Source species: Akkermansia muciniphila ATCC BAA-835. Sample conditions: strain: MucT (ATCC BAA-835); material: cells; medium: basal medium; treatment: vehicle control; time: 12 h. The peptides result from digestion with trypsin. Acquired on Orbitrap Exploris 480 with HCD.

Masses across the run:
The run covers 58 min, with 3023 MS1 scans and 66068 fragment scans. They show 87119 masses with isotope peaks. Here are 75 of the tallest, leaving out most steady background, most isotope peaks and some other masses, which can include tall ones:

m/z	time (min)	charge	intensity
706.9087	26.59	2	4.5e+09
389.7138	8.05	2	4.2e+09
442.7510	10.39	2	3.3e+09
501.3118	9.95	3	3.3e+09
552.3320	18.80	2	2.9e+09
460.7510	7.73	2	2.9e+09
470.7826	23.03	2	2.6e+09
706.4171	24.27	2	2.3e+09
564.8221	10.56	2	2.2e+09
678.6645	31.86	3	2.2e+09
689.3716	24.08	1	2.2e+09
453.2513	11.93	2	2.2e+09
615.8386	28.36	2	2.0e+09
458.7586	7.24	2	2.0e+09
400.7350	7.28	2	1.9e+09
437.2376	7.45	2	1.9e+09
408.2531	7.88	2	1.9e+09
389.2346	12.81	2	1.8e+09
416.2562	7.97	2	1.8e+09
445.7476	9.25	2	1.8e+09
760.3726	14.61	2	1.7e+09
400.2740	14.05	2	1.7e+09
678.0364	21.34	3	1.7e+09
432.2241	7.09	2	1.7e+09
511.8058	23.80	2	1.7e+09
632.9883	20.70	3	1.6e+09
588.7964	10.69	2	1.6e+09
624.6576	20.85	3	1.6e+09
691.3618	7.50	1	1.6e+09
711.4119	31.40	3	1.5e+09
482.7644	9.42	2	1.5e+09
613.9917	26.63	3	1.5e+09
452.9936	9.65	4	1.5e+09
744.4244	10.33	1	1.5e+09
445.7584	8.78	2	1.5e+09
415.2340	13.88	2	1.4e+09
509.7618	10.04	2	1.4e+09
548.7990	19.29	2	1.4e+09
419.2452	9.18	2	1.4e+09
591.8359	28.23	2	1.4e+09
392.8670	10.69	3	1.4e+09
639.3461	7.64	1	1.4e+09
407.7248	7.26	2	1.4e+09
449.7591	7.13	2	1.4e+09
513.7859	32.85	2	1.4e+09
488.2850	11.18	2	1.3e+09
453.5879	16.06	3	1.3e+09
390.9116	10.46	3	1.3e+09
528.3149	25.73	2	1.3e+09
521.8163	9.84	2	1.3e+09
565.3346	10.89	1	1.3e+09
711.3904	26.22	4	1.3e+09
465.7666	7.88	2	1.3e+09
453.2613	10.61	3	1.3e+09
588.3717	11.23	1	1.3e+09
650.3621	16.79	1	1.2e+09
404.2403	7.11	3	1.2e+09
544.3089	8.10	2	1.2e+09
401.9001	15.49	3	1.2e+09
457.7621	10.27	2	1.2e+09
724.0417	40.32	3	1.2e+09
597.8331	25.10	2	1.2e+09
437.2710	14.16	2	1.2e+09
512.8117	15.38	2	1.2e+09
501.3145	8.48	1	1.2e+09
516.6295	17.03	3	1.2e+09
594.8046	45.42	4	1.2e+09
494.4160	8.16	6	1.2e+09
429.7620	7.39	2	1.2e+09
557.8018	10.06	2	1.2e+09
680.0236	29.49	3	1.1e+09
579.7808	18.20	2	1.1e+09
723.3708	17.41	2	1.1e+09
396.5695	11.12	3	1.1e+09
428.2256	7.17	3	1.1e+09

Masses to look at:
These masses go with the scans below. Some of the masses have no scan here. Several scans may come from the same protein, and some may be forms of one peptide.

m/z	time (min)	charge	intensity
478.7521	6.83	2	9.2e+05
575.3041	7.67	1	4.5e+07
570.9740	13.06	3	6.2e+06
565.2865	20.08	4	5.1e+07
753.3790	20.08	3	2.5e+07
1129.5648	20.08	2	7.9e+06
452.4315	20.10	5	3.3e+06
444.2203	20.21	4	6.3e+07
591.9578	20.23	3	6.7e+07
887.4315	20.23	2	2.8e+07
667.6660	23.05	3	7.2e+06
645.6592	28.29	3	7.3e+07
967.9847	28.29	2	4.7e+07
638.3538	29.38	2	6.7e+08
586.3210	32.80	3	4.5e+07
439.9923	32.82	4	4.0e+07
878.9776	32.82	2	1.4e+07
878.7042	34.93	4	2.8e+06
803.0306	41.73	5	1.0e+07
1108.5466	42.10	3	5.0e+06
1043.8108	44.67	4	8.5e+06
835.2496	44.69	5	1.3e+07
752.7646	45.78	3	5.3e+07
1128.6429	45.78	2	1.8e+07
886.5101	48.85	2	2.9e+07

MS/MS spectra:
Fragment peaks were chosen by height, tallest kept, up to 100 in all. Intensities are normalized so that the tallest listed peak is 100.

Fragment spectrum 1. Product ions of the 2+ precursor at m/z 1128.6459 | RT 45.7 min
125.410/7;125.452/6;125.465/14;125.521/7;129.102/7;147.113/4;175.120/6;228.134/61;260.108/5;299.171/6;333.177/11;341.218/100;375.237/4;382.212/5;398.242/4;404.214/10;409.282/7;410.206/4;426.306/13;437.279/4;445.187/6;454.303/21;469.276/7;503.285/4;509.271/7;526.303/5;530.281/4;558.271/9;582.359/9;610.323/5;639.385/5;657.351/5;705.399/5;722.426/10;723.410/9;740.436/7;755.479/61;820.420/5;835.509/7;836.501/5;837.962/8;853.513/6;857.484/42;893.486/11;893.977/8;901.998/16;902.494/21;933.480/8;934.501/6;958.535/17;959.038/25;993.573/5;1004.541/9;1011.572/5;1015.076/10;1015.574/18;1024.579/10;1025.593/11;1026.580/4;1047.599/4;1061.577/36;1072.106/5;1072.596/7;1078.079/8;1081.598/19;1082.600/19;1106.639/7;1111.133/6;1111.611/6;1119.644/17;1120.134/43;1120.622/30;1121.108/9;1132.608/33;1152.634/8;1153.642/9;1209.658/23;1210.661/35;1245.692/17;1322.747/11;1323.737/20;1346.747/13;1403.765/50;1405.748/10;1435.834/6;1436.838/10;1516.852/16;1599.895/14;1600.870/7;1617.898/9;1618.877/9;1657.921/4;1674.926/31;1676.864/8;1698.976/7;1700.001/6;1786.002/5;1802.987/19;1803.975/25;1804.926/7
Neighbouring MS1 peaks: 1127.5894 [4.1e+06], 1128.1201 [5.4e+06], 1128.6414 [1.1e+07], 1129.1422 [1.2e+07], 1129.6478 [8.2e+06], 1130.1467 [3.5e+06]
Assignment: LNLIQGTLGTLAGFPTRVAGEK - confident
Assignments:
- 147.113: y1
- 333.177: y3
- 404.214: y4
- 503.285: y5
- 857.484: y8
- 1004.541: y9
- 1061.577: y10
- 1132.608: y11
- 1245.692: y12
- 1346.747: y13
- 1403.765: y14
- 1516.852: y15
- 1617.898: y16
- 1674.926: y17
- 837.962: y17++
- 1802.987: y18
- 901.998: y18++
- 958.535: y19++
- 1015.076: y20++
- 1072.106: y21++
- 228.134: b2
- 341.218: b3
- 454.303: b4
- 582.359: b5
- 639.385: b6
- 740.436: b7
- 853.513: b8
- 1011.572: b10
- 129.102: y1-H2O
- 1599.895: y16-H2O
- 1600.870: y16-NH3
- 893.486: y18-NH3++
- 437.279: b4-NH3
- 722.426: b7-H2O
- 723.410: b7-NH3
- 835.509: b8-H2O
- 836.501: b8-NH3
- 993.573: b10-H2O
- 426.306: a4
- 1119.644: precursor-H2O++
- 1120.134: precursor-NH3++
- 299.171: internal-IQG
- 469.276: internal-NLIQ
- 902.494: y18++ isotope
- 959.038: y19++ isotope
- 1015.574: y20++ isotope
- 1803.975: y18 isotope

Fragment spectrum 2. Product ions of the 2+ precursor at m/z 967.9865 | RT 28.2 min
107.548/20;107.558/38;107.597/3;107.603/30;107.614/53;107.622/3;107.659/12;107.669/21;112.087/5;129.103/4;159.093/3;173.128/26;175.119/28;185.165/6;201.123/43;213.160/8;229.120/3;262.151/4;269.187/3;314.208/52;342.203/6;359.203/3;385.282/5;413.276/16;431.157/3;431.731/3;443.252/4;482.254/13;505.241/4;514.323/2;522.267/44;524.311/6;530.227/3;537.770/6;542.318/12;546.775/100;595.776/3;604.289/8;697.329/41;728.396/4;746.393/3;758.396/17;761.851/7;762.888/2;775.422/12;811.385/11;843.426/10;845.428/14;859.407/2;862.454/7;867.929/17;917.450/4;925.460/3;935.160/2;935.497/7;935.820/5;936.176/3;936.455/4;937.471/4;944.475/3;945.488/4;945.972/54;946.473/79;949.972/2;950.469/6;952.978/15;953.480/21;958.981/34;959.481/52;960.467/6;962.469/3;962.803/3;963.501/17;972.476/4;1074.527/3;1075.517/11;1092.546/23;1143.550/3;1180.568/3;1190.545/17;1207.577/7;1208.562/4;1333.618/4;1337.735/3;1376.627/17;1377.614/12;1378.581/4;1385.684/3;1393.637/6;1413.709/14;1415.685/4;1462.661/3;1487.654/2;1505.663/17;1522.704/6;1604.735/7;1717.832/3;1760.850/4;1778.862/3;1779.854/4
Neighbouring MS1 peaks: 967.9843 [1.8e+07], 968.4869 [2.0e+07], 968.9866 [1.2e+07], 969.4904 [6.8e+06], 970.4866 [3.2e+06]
Assignment: TVLVEWDETSPRPYSR - confident
Assignments:
- 175.119: y1
- 262.151: y2
- 522.267: y4
- 775.422: y6
- 862.454: y7
- 963.501: y8
- 482.254: y8++
- 1092.546: y9
- 546.775: y9++
- 1207.577: y10
- 604.289: y10++
- 697.329: y11++
- 1522.704: y12
- 761.851: y12++
- 811.385: y13++
- 867.929: y14++
- 201.123: b2
- 314.208: b3
- 413.276: b4
- 542.318: b5
- 728.396: b6
- 843.426: b7
- 972.476: b8
- 1413.709: b12
- 1760.850: b15
- 505.241: y4-NH3
- 758.396: y6-NH3
- 845.428: y7-NH3
- 945.488: y8-H2O
- 946.473: y8-NH3
- 1074.527: y9-H2O
- 1075.517: y9-NH3
- 537.770: y9-H2O++
- 1190.545: y10-NH3
- 595.776: y10-NH3++
- 1376.627: y11-NH3
- 1505.663: y12-NH3
- 1604.735: y13-NH3
- 1717.832: y14-NH3
- 859.407: y14-NH3++
- 524.311: b5-H2O
- 173.128: a2
- 385.282: a4
- 514.323: a5
- 944.475: a8
- 958.981: precursor-H2O++
- 185.165: internal-VL-CO
- 213.160: internal-VL
- 229.120: internal-VE
- 342.203: internal-LVE
- 431.157: internal-EWD
- 530.227: internal-VEWD
- 112.087: immonium R-NH3
- 159.093: immonium W
- 959.481: precursor-H2O++ isotope

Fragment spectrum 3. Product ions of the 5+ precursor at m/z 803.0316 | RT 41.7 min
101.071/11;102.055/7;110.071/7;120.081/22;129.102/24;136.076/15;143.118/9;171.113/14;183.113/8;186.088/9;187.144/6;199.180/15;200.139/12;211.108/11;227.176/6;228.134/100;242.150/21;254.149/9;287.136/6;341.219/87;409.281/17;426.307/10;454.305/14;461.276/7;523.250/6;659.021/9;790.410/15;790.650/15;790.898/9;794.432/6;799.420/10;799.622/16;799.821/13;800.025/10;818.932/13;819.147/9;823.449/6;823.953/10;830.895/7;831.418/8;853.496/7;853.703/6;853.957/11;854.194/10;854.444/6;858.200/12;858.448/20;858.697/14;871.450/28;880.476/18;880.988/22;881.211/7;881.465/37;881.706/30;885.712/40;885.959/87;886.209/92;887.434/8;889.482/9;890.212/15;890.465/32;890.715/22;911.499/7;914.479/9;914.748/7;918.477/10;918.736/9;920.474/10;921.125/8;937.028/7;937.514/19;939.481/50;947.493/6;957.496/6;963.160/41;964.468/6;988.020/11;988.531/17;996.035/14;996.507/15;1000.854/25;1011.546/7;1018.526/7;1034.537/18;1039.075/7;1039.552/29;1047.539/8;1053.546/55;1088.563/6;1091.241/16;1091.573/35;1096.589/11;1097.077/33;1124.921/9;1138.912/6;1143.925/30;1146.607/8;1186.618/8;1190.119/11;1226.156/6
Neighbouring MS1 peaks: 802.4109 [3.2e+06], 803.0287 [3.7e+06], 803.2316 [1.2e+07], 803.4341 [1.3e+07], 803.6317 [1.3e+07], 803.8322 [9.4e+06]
Relative to scan 1, this peptide measures about 1754.84 Da heavier. The peaks in common include scan 1's b2, b3 and b4.
Assignment: LNLIQGTLGTLAGFPTRVAGEKLGNGNYHEWIEGKEK - confident
Assignments:
- 461.276: y4
- 889.482: y7
- 1018.526: y8
- 830.895: y14++
- 887.434: y15++
- 871.450: y23+++
- 920.474: y24+++
- 939.481: y25+++
- 963.160: y26+++
- 1000.854: y27+++
- 1034.537: y28+++
- 1053.546: y29+++
- 1091.241: y30+++
- 1124.921: y31+++
- 1143.925: y32+++
- 1186.618: y33+++
- 228.134: b2
- 341.219: b3
- 454.305: b4
- 129.102: y1-H2O
- 211.108: b2-NH3
- 200.139: a2
- 426.307: a4
- 799.622: precursor-NH3^5
- 242.150: internal-LAG
- 287.136: internal-QGT
- 101.071: immonium Q
- 102.055: immonium E
- 110.071: immonium H
- 120.081: immonium F
- 136.076: immonium Y
- 799.821: precursor-NH3^5 isotope
- 800.025: precursor-NH3^5 2nd isotope
- 1091.573: y30+++ isotope

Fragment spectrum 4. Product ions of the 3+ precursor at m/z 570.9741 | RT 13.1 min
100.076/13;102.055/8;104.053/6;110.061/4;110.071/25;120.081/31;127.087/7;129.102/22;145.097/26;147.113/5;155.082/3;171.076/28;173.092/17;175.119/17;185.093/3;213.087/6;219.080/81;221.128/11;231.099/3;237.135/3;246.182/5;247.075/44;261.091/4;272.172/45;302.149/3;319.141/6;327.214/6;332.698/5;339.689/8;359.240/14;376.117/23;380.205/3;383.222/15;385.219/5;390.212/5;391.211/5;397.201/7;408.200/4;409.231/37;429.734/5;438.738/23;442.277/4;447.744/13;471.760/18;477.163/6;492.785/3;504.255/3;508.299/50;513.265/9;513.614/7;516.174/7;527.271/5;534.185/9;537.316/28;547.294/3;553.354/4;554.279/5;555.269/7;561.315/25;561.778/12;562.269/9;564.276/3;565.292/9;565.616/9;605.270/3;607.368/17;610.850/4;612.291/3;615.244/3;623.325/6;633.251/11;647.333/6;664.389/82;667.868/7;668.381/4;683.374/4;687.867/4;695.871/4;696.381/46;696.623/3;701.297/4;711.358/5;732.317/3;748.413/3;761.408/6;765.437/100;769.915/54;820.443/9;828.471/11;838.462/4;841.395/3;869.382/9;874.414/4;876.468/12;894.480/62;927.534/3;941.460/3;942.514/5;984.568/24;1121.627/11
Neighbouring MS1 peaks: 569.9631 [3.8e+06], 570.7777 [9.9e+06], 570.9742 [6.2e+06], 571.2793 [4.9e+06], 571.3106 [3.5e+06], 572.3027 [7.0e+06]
Assignment: unassigned
Seems to contain ions of: DMETGVVHPR (2+), giving y1 175.119, b2 247.075, y2 272.172, b3 376.117, y3 409.231, b4 477.163, y4 508.299, b5 534.185, y5 607.368, b6 633.251, y6 664.389, y7 765.437, b8 869.382, y8 894.480

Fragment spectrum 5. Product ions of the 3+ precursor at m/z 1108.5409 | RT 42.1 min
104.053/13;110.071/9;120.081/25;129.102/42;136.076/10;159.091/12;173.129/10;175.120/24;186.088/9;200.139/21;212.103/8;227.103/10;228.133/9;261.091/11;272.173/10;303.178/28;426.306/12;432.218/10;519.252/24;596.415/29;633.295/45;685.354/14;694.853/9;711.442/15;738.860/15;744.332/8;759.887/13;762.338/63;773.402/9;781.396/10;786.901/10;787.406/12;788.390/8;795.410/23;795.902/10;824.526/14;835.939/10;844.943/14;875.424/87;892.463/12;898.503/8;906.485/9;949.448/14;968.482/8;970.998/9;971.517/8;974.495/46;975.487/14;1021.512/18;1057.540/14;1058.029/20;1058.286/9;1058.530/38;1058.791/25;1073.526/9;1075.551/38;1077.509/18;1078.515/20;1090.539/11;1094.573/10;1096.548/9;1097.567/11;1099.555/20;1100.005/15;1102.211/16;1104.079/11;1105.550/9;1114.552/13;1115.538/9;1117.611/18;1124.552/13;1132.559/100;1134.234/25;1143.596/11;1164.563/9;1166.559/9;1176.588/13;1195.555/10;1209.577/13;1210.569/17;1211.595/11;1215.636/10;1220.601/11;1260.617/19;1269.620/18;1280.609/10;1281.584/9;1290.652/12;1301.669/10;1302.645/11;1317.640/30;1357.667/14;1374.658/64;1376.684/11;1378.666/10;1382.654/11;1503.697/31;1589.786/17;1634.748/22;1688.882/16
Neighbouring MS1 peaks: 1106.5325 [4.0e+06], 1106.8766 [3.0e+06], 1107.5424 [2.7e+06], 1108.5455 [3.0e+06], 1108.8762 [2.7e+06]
Assignment: no peptide assigned
Seems to contain ions of: AKILGIDLGTTNSCMAVMEGGQGTVLENSEGAR (3+), giving y1 175.120, b2 200.139, y3 303.178, b4 426.306, y4 432.218, y5 519.252, b6 596.415, y6 633.295, b7 711.442, y7 762.338, b8 824.526, y8 875.424, y9 974.495, y11 1132.559, y12 1260.617, y13 1317.640, y14 1374.658, y15 1503.697, y16 1634.748

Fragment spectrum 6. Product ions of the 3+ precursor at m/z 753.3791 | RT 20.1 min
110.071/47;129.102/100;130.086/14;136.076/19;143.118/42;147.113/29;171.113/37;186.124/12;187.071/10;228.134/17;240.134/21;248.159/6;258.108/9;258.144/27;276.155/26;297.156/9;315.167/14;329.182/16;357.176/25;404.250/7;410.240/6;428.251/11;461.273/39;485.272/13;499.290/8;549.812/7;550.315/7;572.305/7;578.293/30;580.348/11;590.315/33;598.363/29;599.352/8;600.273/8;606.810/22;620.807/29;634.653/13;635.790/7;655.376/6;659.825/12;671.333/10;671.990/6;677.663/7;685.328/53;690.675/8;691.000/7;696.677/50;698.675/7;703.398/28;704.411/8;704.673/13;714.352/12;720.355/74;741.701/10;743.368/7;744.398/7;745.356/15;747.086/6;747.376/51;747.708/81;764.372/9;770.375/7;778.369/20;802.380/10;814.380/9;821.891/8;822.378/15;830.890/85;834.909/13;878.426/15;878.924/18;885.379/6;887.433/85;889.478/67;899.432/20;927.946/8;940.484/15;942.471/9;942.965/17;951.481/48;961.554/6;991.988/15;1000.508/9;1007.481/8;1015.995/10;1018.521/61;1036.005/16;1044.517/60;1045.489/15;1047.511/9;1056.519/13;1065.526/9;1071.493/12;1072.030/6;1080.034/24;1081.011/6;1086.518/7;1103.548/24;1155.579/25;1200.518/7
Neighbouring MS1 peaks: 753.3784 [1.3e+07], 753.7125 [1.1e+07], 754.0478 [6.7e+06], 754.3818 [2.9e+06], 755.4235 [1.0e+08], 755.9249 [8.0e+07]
Compared with scan 3, this peptide measures about 1753.01 Da lighter. The peaks in common include scan 3's y4, y7, y8, y14++ and y15++.
Assignment: VAGEKLGNGNYHEWIEGKEK - confident
Assignments:
- 147.113: y1
- 276.155: y2
- 404.250: y3
- 461.273: y4
- 590.315: y5
- 703.398: y6
- 889.478: y7
- 1018.521: y8
- 1155.579: y9
- 578.293: y9++
- 659.825: y10++
- 745.356: y12++
- 802.380: y13++
- 830.890: y14++
- 887.433: y15++
- 951.481: y16++
- 1015.995: y17++
- 1044.517: y18++
- 696.677: y18+++
- 1080.034: y19++
- 720.355: y19+++
- 171.113: b2
- 228.134: b3
- 357.176: b4
- 485.272: b5
- 655.376: b7
- 940.484: b10
- 1103.548: b11
- 620.807: b12++
- 685.328: b13++
- 778.369: b14++
- 834.909: b15++
- 899.432: b16++
- 927.946: b17++
- 991.988: b18++
- 1056.519: b19++
- 129.102: y1-H2O
- 130.086: y1-NH3
- 258.144: y2-H2O
- 572.305: y5-H2O
- 1000.508: y8-H2O
- 821.891: y14-H2O++
- 822.378: y14-NH3++
- 878.426: y15-H2O++
- 878.924: y15-NH3++
- 942.471: y16-H2O++
- 942.965: y16-NH3++
- 1007.481: y17-NH3++
- 1036.005: y18-NH3++
- 580.348: b6-H2O
- 1086.518: b11-NH3
- 1047.511: b19-H2O++
- 143.118: a2
- 329.182: a4
- 747.376: precursor-H2O+++
- 747.708: precursor-NH3+++
- 186.124: internal-GK
- 187.071: internal-GE
- 258.108: internal-AGE
- 297.156: internal-GEK-H2O
- 315.167: internal-GEK
- 428.251: internal-GEKL
- 110.071: immonium H
- 136.076: immonium Y

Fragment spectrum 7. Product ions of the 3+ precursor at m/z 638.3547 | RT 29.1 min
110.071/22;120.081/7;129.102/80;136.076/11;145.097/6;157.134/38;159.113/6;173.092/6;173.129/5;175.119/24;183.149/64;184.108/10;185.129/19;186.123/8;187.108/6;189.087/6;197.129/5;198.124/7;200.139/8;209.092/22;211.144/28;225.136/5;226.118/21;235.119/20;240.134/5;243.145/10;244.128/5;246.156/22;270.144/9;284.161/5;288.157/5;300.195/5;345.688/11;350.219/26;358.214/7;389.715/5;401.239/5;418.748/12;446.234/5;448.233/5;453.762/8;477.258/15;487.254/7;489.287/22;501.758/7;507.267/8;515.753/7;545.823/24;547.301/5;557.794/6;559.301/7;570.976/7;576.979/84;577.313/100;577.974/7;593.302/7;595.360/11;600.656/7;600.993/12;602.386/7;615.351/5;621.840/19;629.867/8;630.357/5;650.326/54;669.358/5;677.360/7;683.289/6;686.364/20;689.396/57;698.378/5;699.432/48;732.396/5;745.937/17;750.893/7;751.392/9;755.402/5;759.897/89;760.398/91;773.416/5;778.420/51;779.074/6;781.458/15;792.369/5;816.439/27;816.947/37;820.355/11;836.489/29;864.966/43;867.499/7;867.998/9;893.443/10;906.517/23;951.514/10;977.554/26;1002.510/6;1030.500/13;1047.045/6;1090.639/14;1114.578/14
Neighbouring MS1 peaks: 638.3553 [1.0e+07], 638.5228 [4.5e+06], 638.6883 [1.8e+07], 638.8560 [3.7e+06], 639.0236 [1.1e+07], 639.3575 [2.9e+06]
Assignment: LAPIFEKYDHPLWKR - confident
Assignments:
- 175.119: y1
- 699.432: y5
- 350.219: y5++
- 836.489: y6
- 418.748: y6++
- 951.514: y7
- 1114.578: y8
- 557.794: y8++
- 621.840: y9++
- 686.364: y10++
- 759.897: y11++
- 816.439: y12++
- 864.966: y13++
- 576.979: y13+++
- 600.656: y14+++
- 185.129: b2
- 677.360: y10-H2O++
- 750.893: y11-H2O++
- 781.458: b7-H2O
- 157.134: a2
- 358.214: internal-PIF
- 487.254: internal-PIFE
- 615.351: internal-PIFEK
- 110.071: immonium H
- 120.081: immonium F
- 136.076: immonium Y
- 577.313: y13+++ isotope
- 600.993: y14+++ isotope
- 751.392: y11-H2O++ isotope
- 760.398: y11++ isotope
- 816.947: y12++ isotope

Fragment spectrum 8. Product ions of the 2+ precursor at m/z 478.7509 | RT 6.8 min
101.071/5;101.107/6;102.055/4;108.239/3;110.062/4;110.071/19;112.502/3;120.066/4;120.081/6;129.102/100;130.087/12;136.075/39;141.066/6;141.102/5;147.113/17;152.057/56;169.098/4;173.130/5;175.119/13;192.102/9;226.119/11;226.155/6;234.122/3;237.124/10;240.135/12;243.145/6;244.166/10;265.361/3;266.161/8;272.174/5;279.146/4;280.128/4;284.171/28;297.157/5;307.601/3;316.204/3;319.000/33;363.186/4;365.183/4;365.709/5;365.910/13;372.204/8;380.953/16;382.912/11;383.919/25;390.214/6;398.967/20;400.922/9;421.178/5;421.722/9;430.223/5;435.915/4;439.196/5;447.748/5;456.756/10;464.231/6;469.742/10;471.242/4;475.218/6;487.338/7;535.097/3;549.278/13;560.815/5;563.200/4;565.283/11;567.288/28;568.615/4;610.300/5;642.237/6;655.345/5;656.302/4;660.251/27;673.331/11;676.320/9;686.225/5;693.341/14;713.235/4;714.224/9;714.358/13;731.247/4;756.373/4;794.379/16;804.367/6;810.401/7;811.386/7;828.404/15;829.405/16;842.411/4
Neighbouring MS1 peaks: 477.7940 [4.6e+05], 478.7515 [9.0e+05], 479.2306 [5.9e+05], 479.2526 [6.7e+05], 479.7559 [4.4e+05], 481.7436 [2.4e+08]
Assignment: KNFPADHK - confident
Assignments:
- 147.113: y1
- 284.171: y2
- 567.288: y5
- 714.358: y6
- 828.404: y7
- 243.145: b2
- 390.214: b3
- 673.331: b6
- 810.401: b7
- 129.102: y1-H2O
- 130.087: y1-NH3
- 266.161: y2-H2O
- 549.278: y5-H2O
- 811.386: y7-NH3
- 226.119: b2-NH3
- 372.204: b3-H2O
- 656.302: b6-NH3
- 101.107: a1
- 469.742: precursor-H2O++
- 110.071: immonium H
- 120.081: immonium F
- 829.405: y7 isotope

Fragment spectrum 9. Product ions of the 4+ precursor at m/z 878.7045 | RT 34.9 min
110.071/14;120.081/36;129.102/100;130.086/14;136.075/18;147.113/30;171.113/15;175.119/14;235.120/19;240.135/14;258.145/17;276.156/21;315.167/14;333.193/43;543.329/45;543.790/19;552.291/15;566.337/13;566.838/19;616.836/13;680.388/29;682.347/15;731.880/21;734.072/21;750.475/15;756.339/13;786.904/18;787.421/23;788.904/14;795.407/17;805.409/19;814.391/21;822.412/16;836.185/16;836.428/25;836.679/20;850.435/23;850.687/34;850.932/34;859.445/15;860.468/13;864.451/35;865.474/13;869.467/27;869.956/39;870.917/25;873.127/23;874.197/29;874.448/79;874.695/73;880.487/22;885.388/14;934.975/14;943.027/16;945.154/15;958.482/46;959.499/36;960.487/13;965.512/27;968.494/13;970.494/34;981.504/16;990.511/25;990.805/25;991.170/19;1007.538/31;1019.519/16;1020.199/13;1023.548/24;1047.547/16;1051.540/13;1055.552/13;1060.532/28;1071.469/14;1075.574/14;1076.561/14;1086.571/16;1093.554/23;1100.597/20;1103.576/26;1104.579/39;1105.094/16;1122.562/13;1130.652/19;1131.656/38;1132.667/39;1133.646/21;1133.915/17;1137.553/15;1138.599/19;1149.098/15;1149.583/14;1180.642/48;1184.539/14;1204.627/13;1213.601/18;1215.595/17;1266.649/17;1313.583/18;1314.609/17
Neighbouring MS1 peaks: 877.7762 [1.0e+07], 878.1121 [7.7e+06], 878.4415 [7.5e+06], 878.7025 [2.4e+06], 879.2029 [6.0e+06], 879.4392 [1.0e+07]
Assignment: LGNGNYHEWIEGKEKLAPIFEKYDHPLWK - confident
Assignments:
- 147.113: y1
- 333.193: y2
- 543.329: y4
- 680.388: y5
- 795.407: y6
- 958.482: y7
- 1086.571: y8
- 543.790: y8++
- 1215.595: y9
- 786.904: y12++
- 943.027: y15++
- 1007.538: y16++
- 1019.519: y24+++
- 1076.561: y26+++
- 850.435: y28++++
- 171.113: b2
- 756.339: b7
- 885.388: b8
- 1071.469: b9
- 1184.539: b10
- 1313.583: b11
- 814.391: b14++
- 934.975: b16++
- 970.494: b17++
- 1075.574: b19++
- 1149.098: b20++
- 1213.601: b21++
- 1060.532: b27+++
- 1122.562: b28+++
- 129.102: y1-H2O
- 130.086: y1-NH3
- 869.956: y14-H2O++
- 1204.627: b21-H2O++
- 874.197: precursor-H2O++++
- 874.448: precursor-NH3++++
- 315.167: internal-EGK
- 110.071: immonium H
- 120.081: immonium F
- 136.075: immonium Y
- 850.687: y28++++ isotope
- 850.932: y28++++ 2nd isotope
- 874.695: precursor-NH3++++ isotope

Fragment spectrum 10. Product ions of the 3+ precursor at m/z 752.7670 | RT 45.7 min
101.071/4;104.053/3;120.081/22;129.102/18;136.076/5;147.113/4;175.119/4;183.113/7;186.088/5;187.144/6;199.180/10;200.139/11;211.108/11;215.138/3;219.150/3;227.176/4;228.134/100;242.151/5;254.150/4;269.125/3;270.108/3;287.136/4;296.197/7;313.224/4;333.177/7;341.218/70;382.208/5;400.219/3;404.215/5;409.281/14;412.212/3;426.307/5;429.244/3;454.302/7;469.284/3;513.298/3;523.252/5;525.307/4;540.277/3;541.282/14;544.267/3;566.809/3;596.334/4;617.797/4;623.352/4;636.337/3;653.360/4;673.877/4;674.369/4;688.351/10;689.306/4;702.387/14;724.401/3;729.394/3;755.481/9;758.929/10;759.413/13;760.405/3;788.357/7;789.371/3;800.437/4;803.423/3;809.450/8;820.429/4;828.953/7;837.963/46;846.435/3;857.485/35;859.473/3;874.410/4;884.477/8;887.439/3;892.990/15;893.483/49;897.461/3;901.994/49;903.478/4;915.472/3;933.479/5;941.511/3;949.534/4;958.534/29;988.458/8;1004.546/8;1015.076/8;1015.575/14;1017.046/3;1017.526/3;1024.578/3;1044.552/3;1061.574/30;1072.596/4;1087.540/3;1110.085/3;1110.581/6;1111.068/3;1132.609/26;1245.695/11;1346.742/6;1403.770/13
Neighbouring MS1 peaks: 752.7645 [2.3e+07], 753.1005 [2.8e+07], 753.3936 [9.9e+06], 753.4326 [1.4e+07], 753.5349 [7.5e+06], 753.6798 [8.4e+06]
The same neutral mass as scan 1, in a different charge state and at about the same time. Recurring here: scan 1's y11, y12, y13, y14, y17++, y18++, y19++ and y20++.
Assignment: LNLIQGTLGTLAGFPTRVAGEK - confident
Assignments:
- 147.113: y1
- 333.177: y3
- 404.215: y4
- 857.485: y8
- 429.244: y8++
- 1004.546: y9
- 1061.574: y10
- 1132.609: y11
- 566.809: y11++
- 1245.695: y12
- 623.352: y12++
- 1346.742: y13
- 673.877: y13++
- 1403.770: y14
- 702.387: y14++
- 758.929: y15++
- 809.450: y16++
- 837.963: y17++
- 901.994: y18++
- 958.534: y19++
- 1015.076: y20++
- 228.134: b2
- 341.218: b3
- 454.302: b4
- 129.102: y1-H2O
- 1044.552: y10-NH3
- 828.953: y17-H2O++
- 892.990: y18-H2O++
- 893.483: y18-NH3++
- 949.534: y19-H2O++
- 211.108: b2-NH3
- 200.139: a2
- 313.224: a3
- 426.307: a4
- 186.088: internal-QG
- 187.144: internal-TL-CO
- 199.180: internal-LI-CO
- 215.138: internal-TL
- 227.176: internal-LI
- 242.151: internal-IQ
- 269.125: internal-QGT-H2O
- 287.136: internal-QGT
- 400.219: internal-IQGT
- 101.071: immonium Q
- 120.081: immonium F
- 1015.575: y20++ isotope

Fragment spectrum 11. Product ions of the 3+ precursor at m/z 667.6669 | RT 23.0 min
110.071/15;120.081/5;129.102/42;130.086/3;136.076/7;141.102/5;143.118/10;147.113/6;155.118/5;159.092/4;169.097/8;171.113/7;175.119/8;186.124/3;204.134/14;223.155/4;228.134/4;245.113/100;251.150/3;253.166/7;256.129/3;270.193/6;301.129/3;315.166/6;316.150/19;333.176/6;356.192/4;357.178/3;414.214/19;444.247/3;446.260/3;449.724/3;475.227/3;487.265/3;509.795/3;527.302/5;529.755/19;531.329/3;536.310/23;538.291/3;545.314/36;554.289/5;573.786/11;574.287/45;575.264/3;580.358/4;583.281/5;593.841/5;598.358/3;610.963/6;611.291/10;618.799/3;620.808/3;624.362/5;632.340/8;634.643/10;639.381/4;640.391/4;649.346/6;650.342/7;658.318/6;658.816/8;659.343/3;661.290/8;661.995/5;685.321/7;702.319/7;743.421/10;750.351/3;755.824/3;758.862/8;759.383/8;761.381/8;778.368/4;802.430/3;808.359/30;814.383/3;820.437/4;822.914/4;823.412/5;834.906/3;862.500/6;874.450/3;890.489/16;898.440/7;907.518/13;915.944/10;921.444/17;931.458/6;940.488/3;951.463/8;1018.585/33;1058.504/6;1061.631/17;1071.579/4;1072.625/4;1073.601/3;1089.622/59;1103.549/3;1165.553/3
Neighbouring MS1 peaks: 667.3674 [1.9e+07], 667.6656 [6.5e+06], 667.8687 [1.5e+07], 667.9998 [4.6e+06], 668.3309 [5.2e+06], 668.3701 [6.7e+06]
Compared with scan 6, this peptide measures about 257.14 Da lighter. Recurring here: scan 6's b4, b10, b11, b12++, b13++, b14++, b15++ and y1. Moved by the same mass: that scan's y4 to 204.134 (y2 here), y5 to 333.176 (y3 here), y6 to 446.260 (y4 here), y7 to 632.340 (y5 here), y8 to 761.381 (y6 here).
Assignment: VAGEKLGNGNYHEWIEGK - confident
Assignments:
- 147.113: y1
- 204.134: y2
- 333.176: y3
- 446.260: y4
- 632.340: y5
- 761.381: y6
- 898.440: y7
- 449.724: y7++
- 702.319: y12++
- 758.862: y13++
- 822.914: y14++
- 915.944: y16++
- 610.963: y16+++
- 951.463: y17++
- 634.643: y17+++
- 171.113: b2
- 228.134: b3
- 357.178: b4
- 598.358: b6
- 940.488: b10
- 1103.549: b11
- 620.808: b12++
- 685.321: b13++
- 778.368: b14++
- 834.906: b15++
- 129.102: y1-H2O
- 130.086: y1-NH3
- 186.124: y2-H2O
- 315.166: y3-H2O
- 316.150: y3-NH3
- 750.351: y13-NH3++
- 143.118: a2
- 661.995: precursor-NH3+++
- 110.071: immonium H
- 136.076: immonium Y
- 159.092: immonium W
- 823.412: y14++ isotope
Looks chimeric with: IRPVYNFKAPE (2+), giving y2 245.113, b2 270.193, y4 444.247, b6 743.421, b7 890.489, b8 1018.585, b9 1089.622

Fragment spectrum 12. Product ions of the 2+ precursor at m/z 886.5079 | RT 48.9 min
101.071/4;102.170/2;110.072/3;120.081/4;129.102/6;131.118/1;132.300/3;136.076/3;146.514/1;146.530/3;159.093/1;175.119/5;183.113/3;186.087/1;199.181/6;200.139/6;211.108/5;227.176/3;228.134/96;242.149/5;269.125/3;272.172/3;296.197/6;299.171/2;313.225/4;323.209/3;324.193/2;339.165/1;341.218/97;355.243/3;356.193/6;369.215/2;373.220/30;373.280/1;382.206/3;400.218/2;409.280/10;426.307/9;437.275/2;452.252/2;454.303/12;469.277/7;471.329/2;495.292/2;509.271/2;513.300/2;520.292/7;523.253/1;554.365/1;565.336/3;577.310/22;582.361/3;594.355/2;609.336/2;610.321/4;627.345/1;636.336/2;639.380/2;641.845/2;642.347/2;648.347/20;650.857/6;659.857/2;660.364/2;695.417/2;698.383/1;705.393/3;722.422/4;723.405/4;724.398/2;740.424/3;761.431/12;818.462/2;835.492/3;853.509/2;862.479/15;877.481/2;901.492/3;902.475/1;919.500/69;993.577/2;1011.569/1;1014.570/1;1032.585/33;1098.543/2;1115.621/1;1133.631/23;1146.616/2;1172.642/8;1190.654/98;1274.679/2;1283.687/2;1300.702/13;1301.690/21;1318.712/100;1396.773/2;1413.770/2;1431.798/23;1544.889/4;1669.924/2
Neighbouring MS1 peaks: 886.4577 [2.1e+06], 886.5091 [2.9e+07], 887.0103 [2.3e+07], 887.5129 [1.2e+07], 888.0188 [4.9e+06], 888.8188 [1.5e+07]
Against scan 1, this peptide measures about 484.28 Da lighter. The peaks in common include scan 1's b2, b3, b4, b5, b6, b7 and b8. Shifted by that mass: scan 1's y10 to 577.310 (y5 here), y11 to 648.347 (y6 here), y12 to 761.431 (y7 here), y13 to 862.479 (y8 here), y14 to 919.500 (y9 here).
Assignment: LNLIQGTLGTLAGFPTR - confident
Assignments:
- 175.119: y1
- 373.220: y3
- 520.292: y4
- 577.310: y5
- 648.347: y6
- 761.431: y7
- 862.479: y8
- 919.500: y9
- 1032.585: y10
- 1133.631: y11
- 1190.654: y12
- 1318.712: y13
- 659.857: y13++
- 1431.798: y14
- 1544.889: y15
- 228.134: b2
- 341.218: b3
- 454.303: b4
- 582.361: b5
- 639.380: b6
- 740.424: b7
- 853.509: b8
- 356.193: y3-NH3
- 901.492: y9-H2O
- 902.475: y9-NH3
- 1014.570: y10-H2O
- 1115.621: y11-H2O
- 1172.642: y12-H2O
- 1300.702: y13-H2O
- 1301.690: y13-NH3
- 650.857: y13-H2O++
- 211.108: b2-NH3
- 323.209: b3-H2O
- 324.193: b3-NH3
- 437.275: b4-NH3
- 565.336: b5-NH3
- 722.422: b7-H2O
- 723.405: b7-NH3
- 993.577: b10-H2O
- 200.139: a2
- 313.225: a3
- 426.307: a4
- 554.365: a5
- 186.087: internal-QG
- 199.181: internal-LI-CO
- 227.176: internal-LI
- 242.149: internal-IQ
- 299.171: internal-IQG
- 400.218: internal-IQGT
- 469.277: internal-NLIQ
- 101.071: immonium Q
- 120.081: immonium F
- 660.364: y13++ isotope

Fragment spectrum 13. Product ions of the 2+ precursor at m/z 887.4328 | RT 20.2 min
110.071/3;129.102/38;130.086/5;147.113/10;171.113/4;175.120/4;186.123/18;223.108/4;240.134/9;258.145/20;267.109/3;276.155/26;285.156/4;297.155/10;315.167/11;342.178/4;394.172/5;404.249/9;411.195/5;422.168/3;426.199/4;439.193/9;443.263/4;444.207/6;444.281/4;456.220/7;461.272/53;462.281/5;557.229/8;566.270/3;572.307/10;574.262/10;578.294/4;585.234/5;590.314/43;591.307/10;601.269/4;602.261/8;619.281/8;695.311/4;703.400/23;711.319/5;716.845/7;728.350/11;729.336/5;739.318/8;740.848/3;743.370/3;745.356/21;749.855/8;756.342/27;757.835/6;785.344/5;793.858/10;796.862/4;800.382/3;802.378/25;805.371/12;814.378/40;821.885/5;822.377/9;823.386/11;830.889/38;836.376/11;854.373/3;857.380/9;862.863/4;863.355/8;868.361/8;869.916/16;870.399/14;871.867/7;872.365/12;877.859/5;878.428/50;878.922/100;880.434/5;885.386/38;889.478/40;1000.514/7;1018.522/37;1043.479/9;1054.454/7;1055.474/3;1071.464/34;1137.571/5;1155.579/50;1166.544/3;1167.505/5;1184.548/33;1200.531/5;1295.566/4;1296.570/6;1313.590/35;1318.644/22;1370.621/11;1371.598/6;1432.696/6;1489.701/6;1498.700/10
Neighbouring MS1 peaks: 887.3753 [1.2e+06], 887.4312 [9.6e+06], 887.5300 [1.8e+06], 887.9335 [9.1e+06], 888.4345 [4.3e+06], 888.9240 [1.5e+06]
Relative to scan 6, this peptide measures about 484.26 Da lighter. Recurring here: scan 6's y6, y7, y8, y9, y9++, y12++, y13++ and y14++. Moved by the same mass, divided by the ion's charge: scan 6's b7 to 171.113 (b2 here), b10 to 456.220 (b5 here), b11 to 619.281 (b6 here), b18++ to 749.855 (b13++ here), b19++ to 814.378 (b14++ here).
Assignment: LGNGNYHEWIEGKEK - confident
Assignments:
- 147.113: y1
- 276.155: y2
- 404.249: y3
- 461.272: y4
- 590.314: y5
- 703.400: y6
- 889.478: y7
- 1018.522: y8
- 1155.579: y9
- 578.294: y9++
- 1318.644: y10
- 1432.696: y11
- 716.845: y11++
- 1489.701: y12
- 745.356: y12++
- 802.378: y13++
- 830.889: y14++
- 171.113: b2
- 285.156: b3
- 342.178: b4
- 456.220: b5
- 619.281: b6
- 756.342: b7
- 885.386: b8
- 1071.464: b9
- 1184.548: b10
- 1313.590: b11
- 1370.621: b12
- 1498.700: b13
- 749.855: b13++
- 814.378: b14++
- 129.102: y1-H2O
- 130.086: y1-NH3
- 258.145: y2-H2O
- 443.263: y4-H2O
- 572.307: y5-H2O
- 1000.514: y8-H2O
- 1137.571: y9-H2O
- 793.858: y13-NH3++
- 821.885: y14-H2O++
- 822.377: y14-NH3++
- 439.193: b5-NH3
- 601.269: b6-H2O
- 602.261: b6-NH3
- 739.318: b7-NH3
- 868.361: b8-NH3
- 1166.544: b10-H2O
- 1296.570: b11-NH3
- 740.848: b13-H2O++
- 805.371: b14-H2O++
- 728.350: a7
- 878.428: precursor-H2O++
- 878.922: precursor-NH3++
- 186.123: internal-GK
- 267.109: internal-HE
- 297.155: internal-EGK-H2O
- 315.167: internal-EGK
- 444.207: internal-EGKE
- 566.270: internal-HEWI
- 110.071: immonium H

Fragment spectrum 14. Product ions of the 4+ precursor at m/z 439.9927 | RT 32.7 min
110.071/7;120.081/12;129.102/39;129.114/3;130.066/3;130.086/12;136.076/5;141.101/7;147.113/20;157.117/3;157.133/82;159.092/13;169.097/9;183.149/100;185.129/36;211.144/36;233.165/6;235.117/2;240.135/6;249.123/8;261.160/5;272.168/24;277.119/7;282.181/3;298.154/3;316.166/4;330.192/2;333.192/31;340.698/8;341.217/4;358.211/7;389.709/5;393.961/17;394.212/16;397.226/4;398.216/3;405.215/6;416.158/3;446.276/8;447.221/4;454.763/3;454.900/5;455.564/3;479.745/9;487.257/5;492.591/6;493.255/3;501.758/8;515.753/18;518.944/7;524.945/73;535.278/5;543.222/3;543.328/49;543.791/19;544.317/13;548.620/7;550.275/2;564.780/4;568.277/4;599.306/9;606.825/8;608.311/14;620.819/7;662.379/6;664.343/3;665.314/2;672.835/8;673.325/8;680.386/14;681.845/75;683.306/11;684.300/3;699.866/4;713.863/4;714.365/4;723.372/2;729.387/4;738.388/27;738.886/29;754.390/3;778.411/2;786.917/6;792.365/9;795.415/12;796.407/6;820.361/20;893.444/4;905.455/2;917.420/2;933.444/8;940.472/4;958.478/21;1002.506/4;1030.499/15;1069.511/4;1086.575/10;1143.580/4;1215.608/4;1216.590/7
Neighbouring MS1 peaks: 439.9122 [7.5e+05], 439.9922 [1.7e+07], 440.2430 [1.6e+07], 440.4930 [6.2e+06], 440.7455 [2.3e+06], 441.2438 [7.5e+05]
Against scan 7, this peptide measures about 156.10 Da lighter. Shared peaks include that scan's b2. Moved by the same mass, divided by the ion's charge: that scan's y5 to 543.328 (y4 here), y5++ to 272.168 (y4++ here), y6 to 680.386 (y5 here), y6++ to 340.698 (y5++ here), y7 to 795.415 (y6 here).
Assignment: LAPIFEKYDHPLWK - confident
Assignments:
- 147.113: y1
- 333.192: y2
- 446.276: y3
- 543.328: y4
- 272.168: y4++
- 680.386: y5
- 340.698: y5++
- 795.415: y6
- 958.478: y7
- 479.745: y7++
- 1086.575: y8
- 543.791: y8++
- 1215.608: y9
- 608.311: y9++
- 681.845: y10++
- 454.900: y10+++
- 738.388: y11++
- 492.591: y11+++
- 786.917: y12++
- 524.945: y12+++
- 393.961: y12++++
- 548.620: y13+++
- 185.129: b2
- 282.181: b3
- 129.102: y1-H2O
- 130.086: y1-NH3
- 316.166: y2-NH3
- 940.472: y7-H2O
- 535.278: y8-NH3++
- 672.835: y10-H2O++
- 729.387: y11-H2O++
- 599.306: b10-NH3++
- 157.133: a2
- 141.101: internal-AP-CO
- 169.097: internal-AP
- 183.149: internal-PI-CO
- 211.144: internal-PI
- 233.165: internal-IF-CO
- 235.117: internal-HP
- 249.123: internal-FE-CO
- 261.160: internal-IF
- 277.119: internal-FE
- 358.211: internal-PIF
- 397.226: internal-PLW
- 405.215: internal-FEK
- 416.158: internal-YDH
- 487.257: internal-PIFE
- 568.277: internal-FEKY
- 778.411: internal-PIFEKY
- 110.071: immonium H
- 120.081: immonium F
- 136.076: immonium Y
- 159.092: immonium W
- 394.212: y12++++ isotope
- 738.886: y11++ isotope

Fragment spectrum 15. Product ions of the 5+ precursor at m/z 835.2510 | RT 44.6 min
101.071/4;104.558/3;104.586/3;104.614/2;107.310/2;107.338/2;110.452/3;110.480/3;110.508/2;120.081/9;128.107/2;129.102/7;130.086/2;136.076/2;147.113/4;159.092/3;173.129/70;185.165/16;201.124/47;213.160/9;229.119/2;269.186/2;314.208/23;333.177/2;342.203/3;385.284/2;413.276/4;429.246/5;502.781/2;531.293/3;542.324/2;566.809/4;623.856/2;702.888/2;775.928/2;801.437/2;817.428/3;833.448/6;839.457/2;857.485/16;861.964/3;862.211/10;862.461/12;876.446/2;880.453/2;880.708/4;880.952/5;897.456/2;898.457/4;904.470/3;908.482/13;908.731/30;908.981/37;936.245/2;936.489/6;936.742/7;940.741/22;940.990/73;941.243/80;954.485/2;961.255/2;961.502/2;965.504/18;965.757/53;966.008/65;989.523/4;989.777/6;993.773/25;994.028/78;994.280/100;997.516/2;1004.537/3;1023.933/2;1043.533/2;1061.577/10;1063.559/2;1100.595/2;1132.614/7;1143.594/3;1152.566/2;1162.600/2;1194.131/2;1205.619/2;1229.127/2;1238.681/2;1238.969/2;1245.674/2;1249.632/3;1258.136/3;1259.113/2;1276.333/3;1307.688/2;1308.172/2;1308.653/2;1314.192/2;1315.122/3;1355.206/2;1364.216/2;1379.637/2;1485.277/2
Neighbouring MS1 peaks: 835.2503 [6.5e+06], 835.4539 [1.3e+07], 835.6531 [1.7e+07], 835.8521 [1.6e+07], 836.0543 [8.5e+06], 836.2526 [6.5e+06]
Relative to scan 10, this peptide measures about 1915.94 Da heavier. Recurring here: that scan's y1, y3, y8, y8++, y10, y11 and y11++.
Assignment: TVLVEWDETSPRPYSRLNLIQGTLGTLAGFPTRVAGEK - probable
Assignments:
- 147.113: y1
- 333.177: y3
- 857.485: y8
- 429.246: y8++
- 502.781: y9++
- 1061.577: y10
- 531.293: y10++
- 1132.614: y11
- 566.809: y11++
- 201.124: b2
- 314.208: b3
- 413.276: b4
- 542.324: b5
- 833.448: b21+++
- 129.102: y1-H2O
- 130.086: y1-NH3
- 173.129: a2
- 385.284: a4
- 342.203: internal-LVE
- 101.071: immonium Q
- 120.081: immonium F
- 136.076: immonium Y
- 159.092: immonium W

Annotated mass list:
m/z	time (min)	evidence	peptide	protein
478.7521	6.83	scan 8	KNFPADHK	Amuc_0017
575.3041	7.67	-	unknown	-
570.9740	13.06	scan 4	unknown	-
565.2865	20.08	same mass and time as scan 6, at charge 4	VAGEKLGNGNYHEWIEGKEK	Amuc_0017
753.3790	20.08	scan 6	VAGEKLGNGNYHEWIEGKEK	Amuc_0017
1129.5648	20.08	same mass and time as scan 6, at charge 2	VAGEKLGNGNYHEWIEGKEK	Amuc_0017
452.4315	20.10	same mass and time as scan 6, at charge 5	VAGEKLGNGNYHEWIEGKEK	Amuc_0017
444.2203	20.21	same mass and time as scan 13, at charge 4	LGNGNYHEWIEGKEK	Amuc_0017
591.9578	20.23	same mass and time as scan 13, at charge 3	LGNGNYHEWIEGKEK	Amuc_0017
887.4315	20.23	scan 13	LGNGNYHEWIEGKEK	Amuc_0017
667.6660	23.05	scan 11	VAGEKLGNGNYHEWIEGK	Amuc_0017
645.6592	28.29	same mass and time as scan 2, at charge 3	TVLVEWDETSPRPYSR	Amuc_0017
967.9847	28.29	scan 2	TVLVEWDETSPRPYSR	Amuc_0017
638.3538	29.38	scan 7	LAPIFEKYDHPLWKR	Amuc_0017
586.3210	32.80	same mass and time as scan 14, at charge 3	LAPIFEKYDHPLWK	Amuc_0017
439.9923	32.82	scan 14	LAPIFEKYDHPLWK	Amuc_0017
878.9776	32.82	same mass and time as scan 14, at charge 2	LAPIFEKYDHPLWK	Amuc_0017
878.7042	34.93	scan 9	LGNGNYHEWIEGKEKLAPIFEKYDHPLWK	Amuc_0017
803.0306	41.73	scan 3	LNLIQGTLGTLAGFPTRVAGEKLGNGNYHEWIEGKEK	Amuc_0017
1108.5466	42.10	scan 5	unknown	-
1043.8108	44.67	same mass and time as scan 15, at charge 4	TVLVEWDETSPRPYSRLNLIQGTLGTLAGFPTRVAGEK	Amuc_0017
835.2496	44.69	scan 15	TVLVEWDETSPRPYSRLNLIQGTLGTLAGFPTRVAGEK	Amuc_0017
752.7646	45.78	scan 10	LNLIQGTLGTLAGFPTRVAGEK	Amuc_0017
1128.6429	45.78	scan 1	LNLIQGTLGTLAGFPTRVAGEK	Amuc_0017
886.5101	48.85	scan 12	LNLIQGTLGTLAGFPTR	Amuc_0017

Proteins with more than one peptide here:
- Scans 1, 2, 3, 6, 7, 8, 9, 10, 11, 12, 13, 14 and 15: 12 peptides of Glycosyl hydrolase family 109 protein 1 (Amuc_0017, B2UL75). These scans cover residues 304-311 and 334-401 of its 481 residues.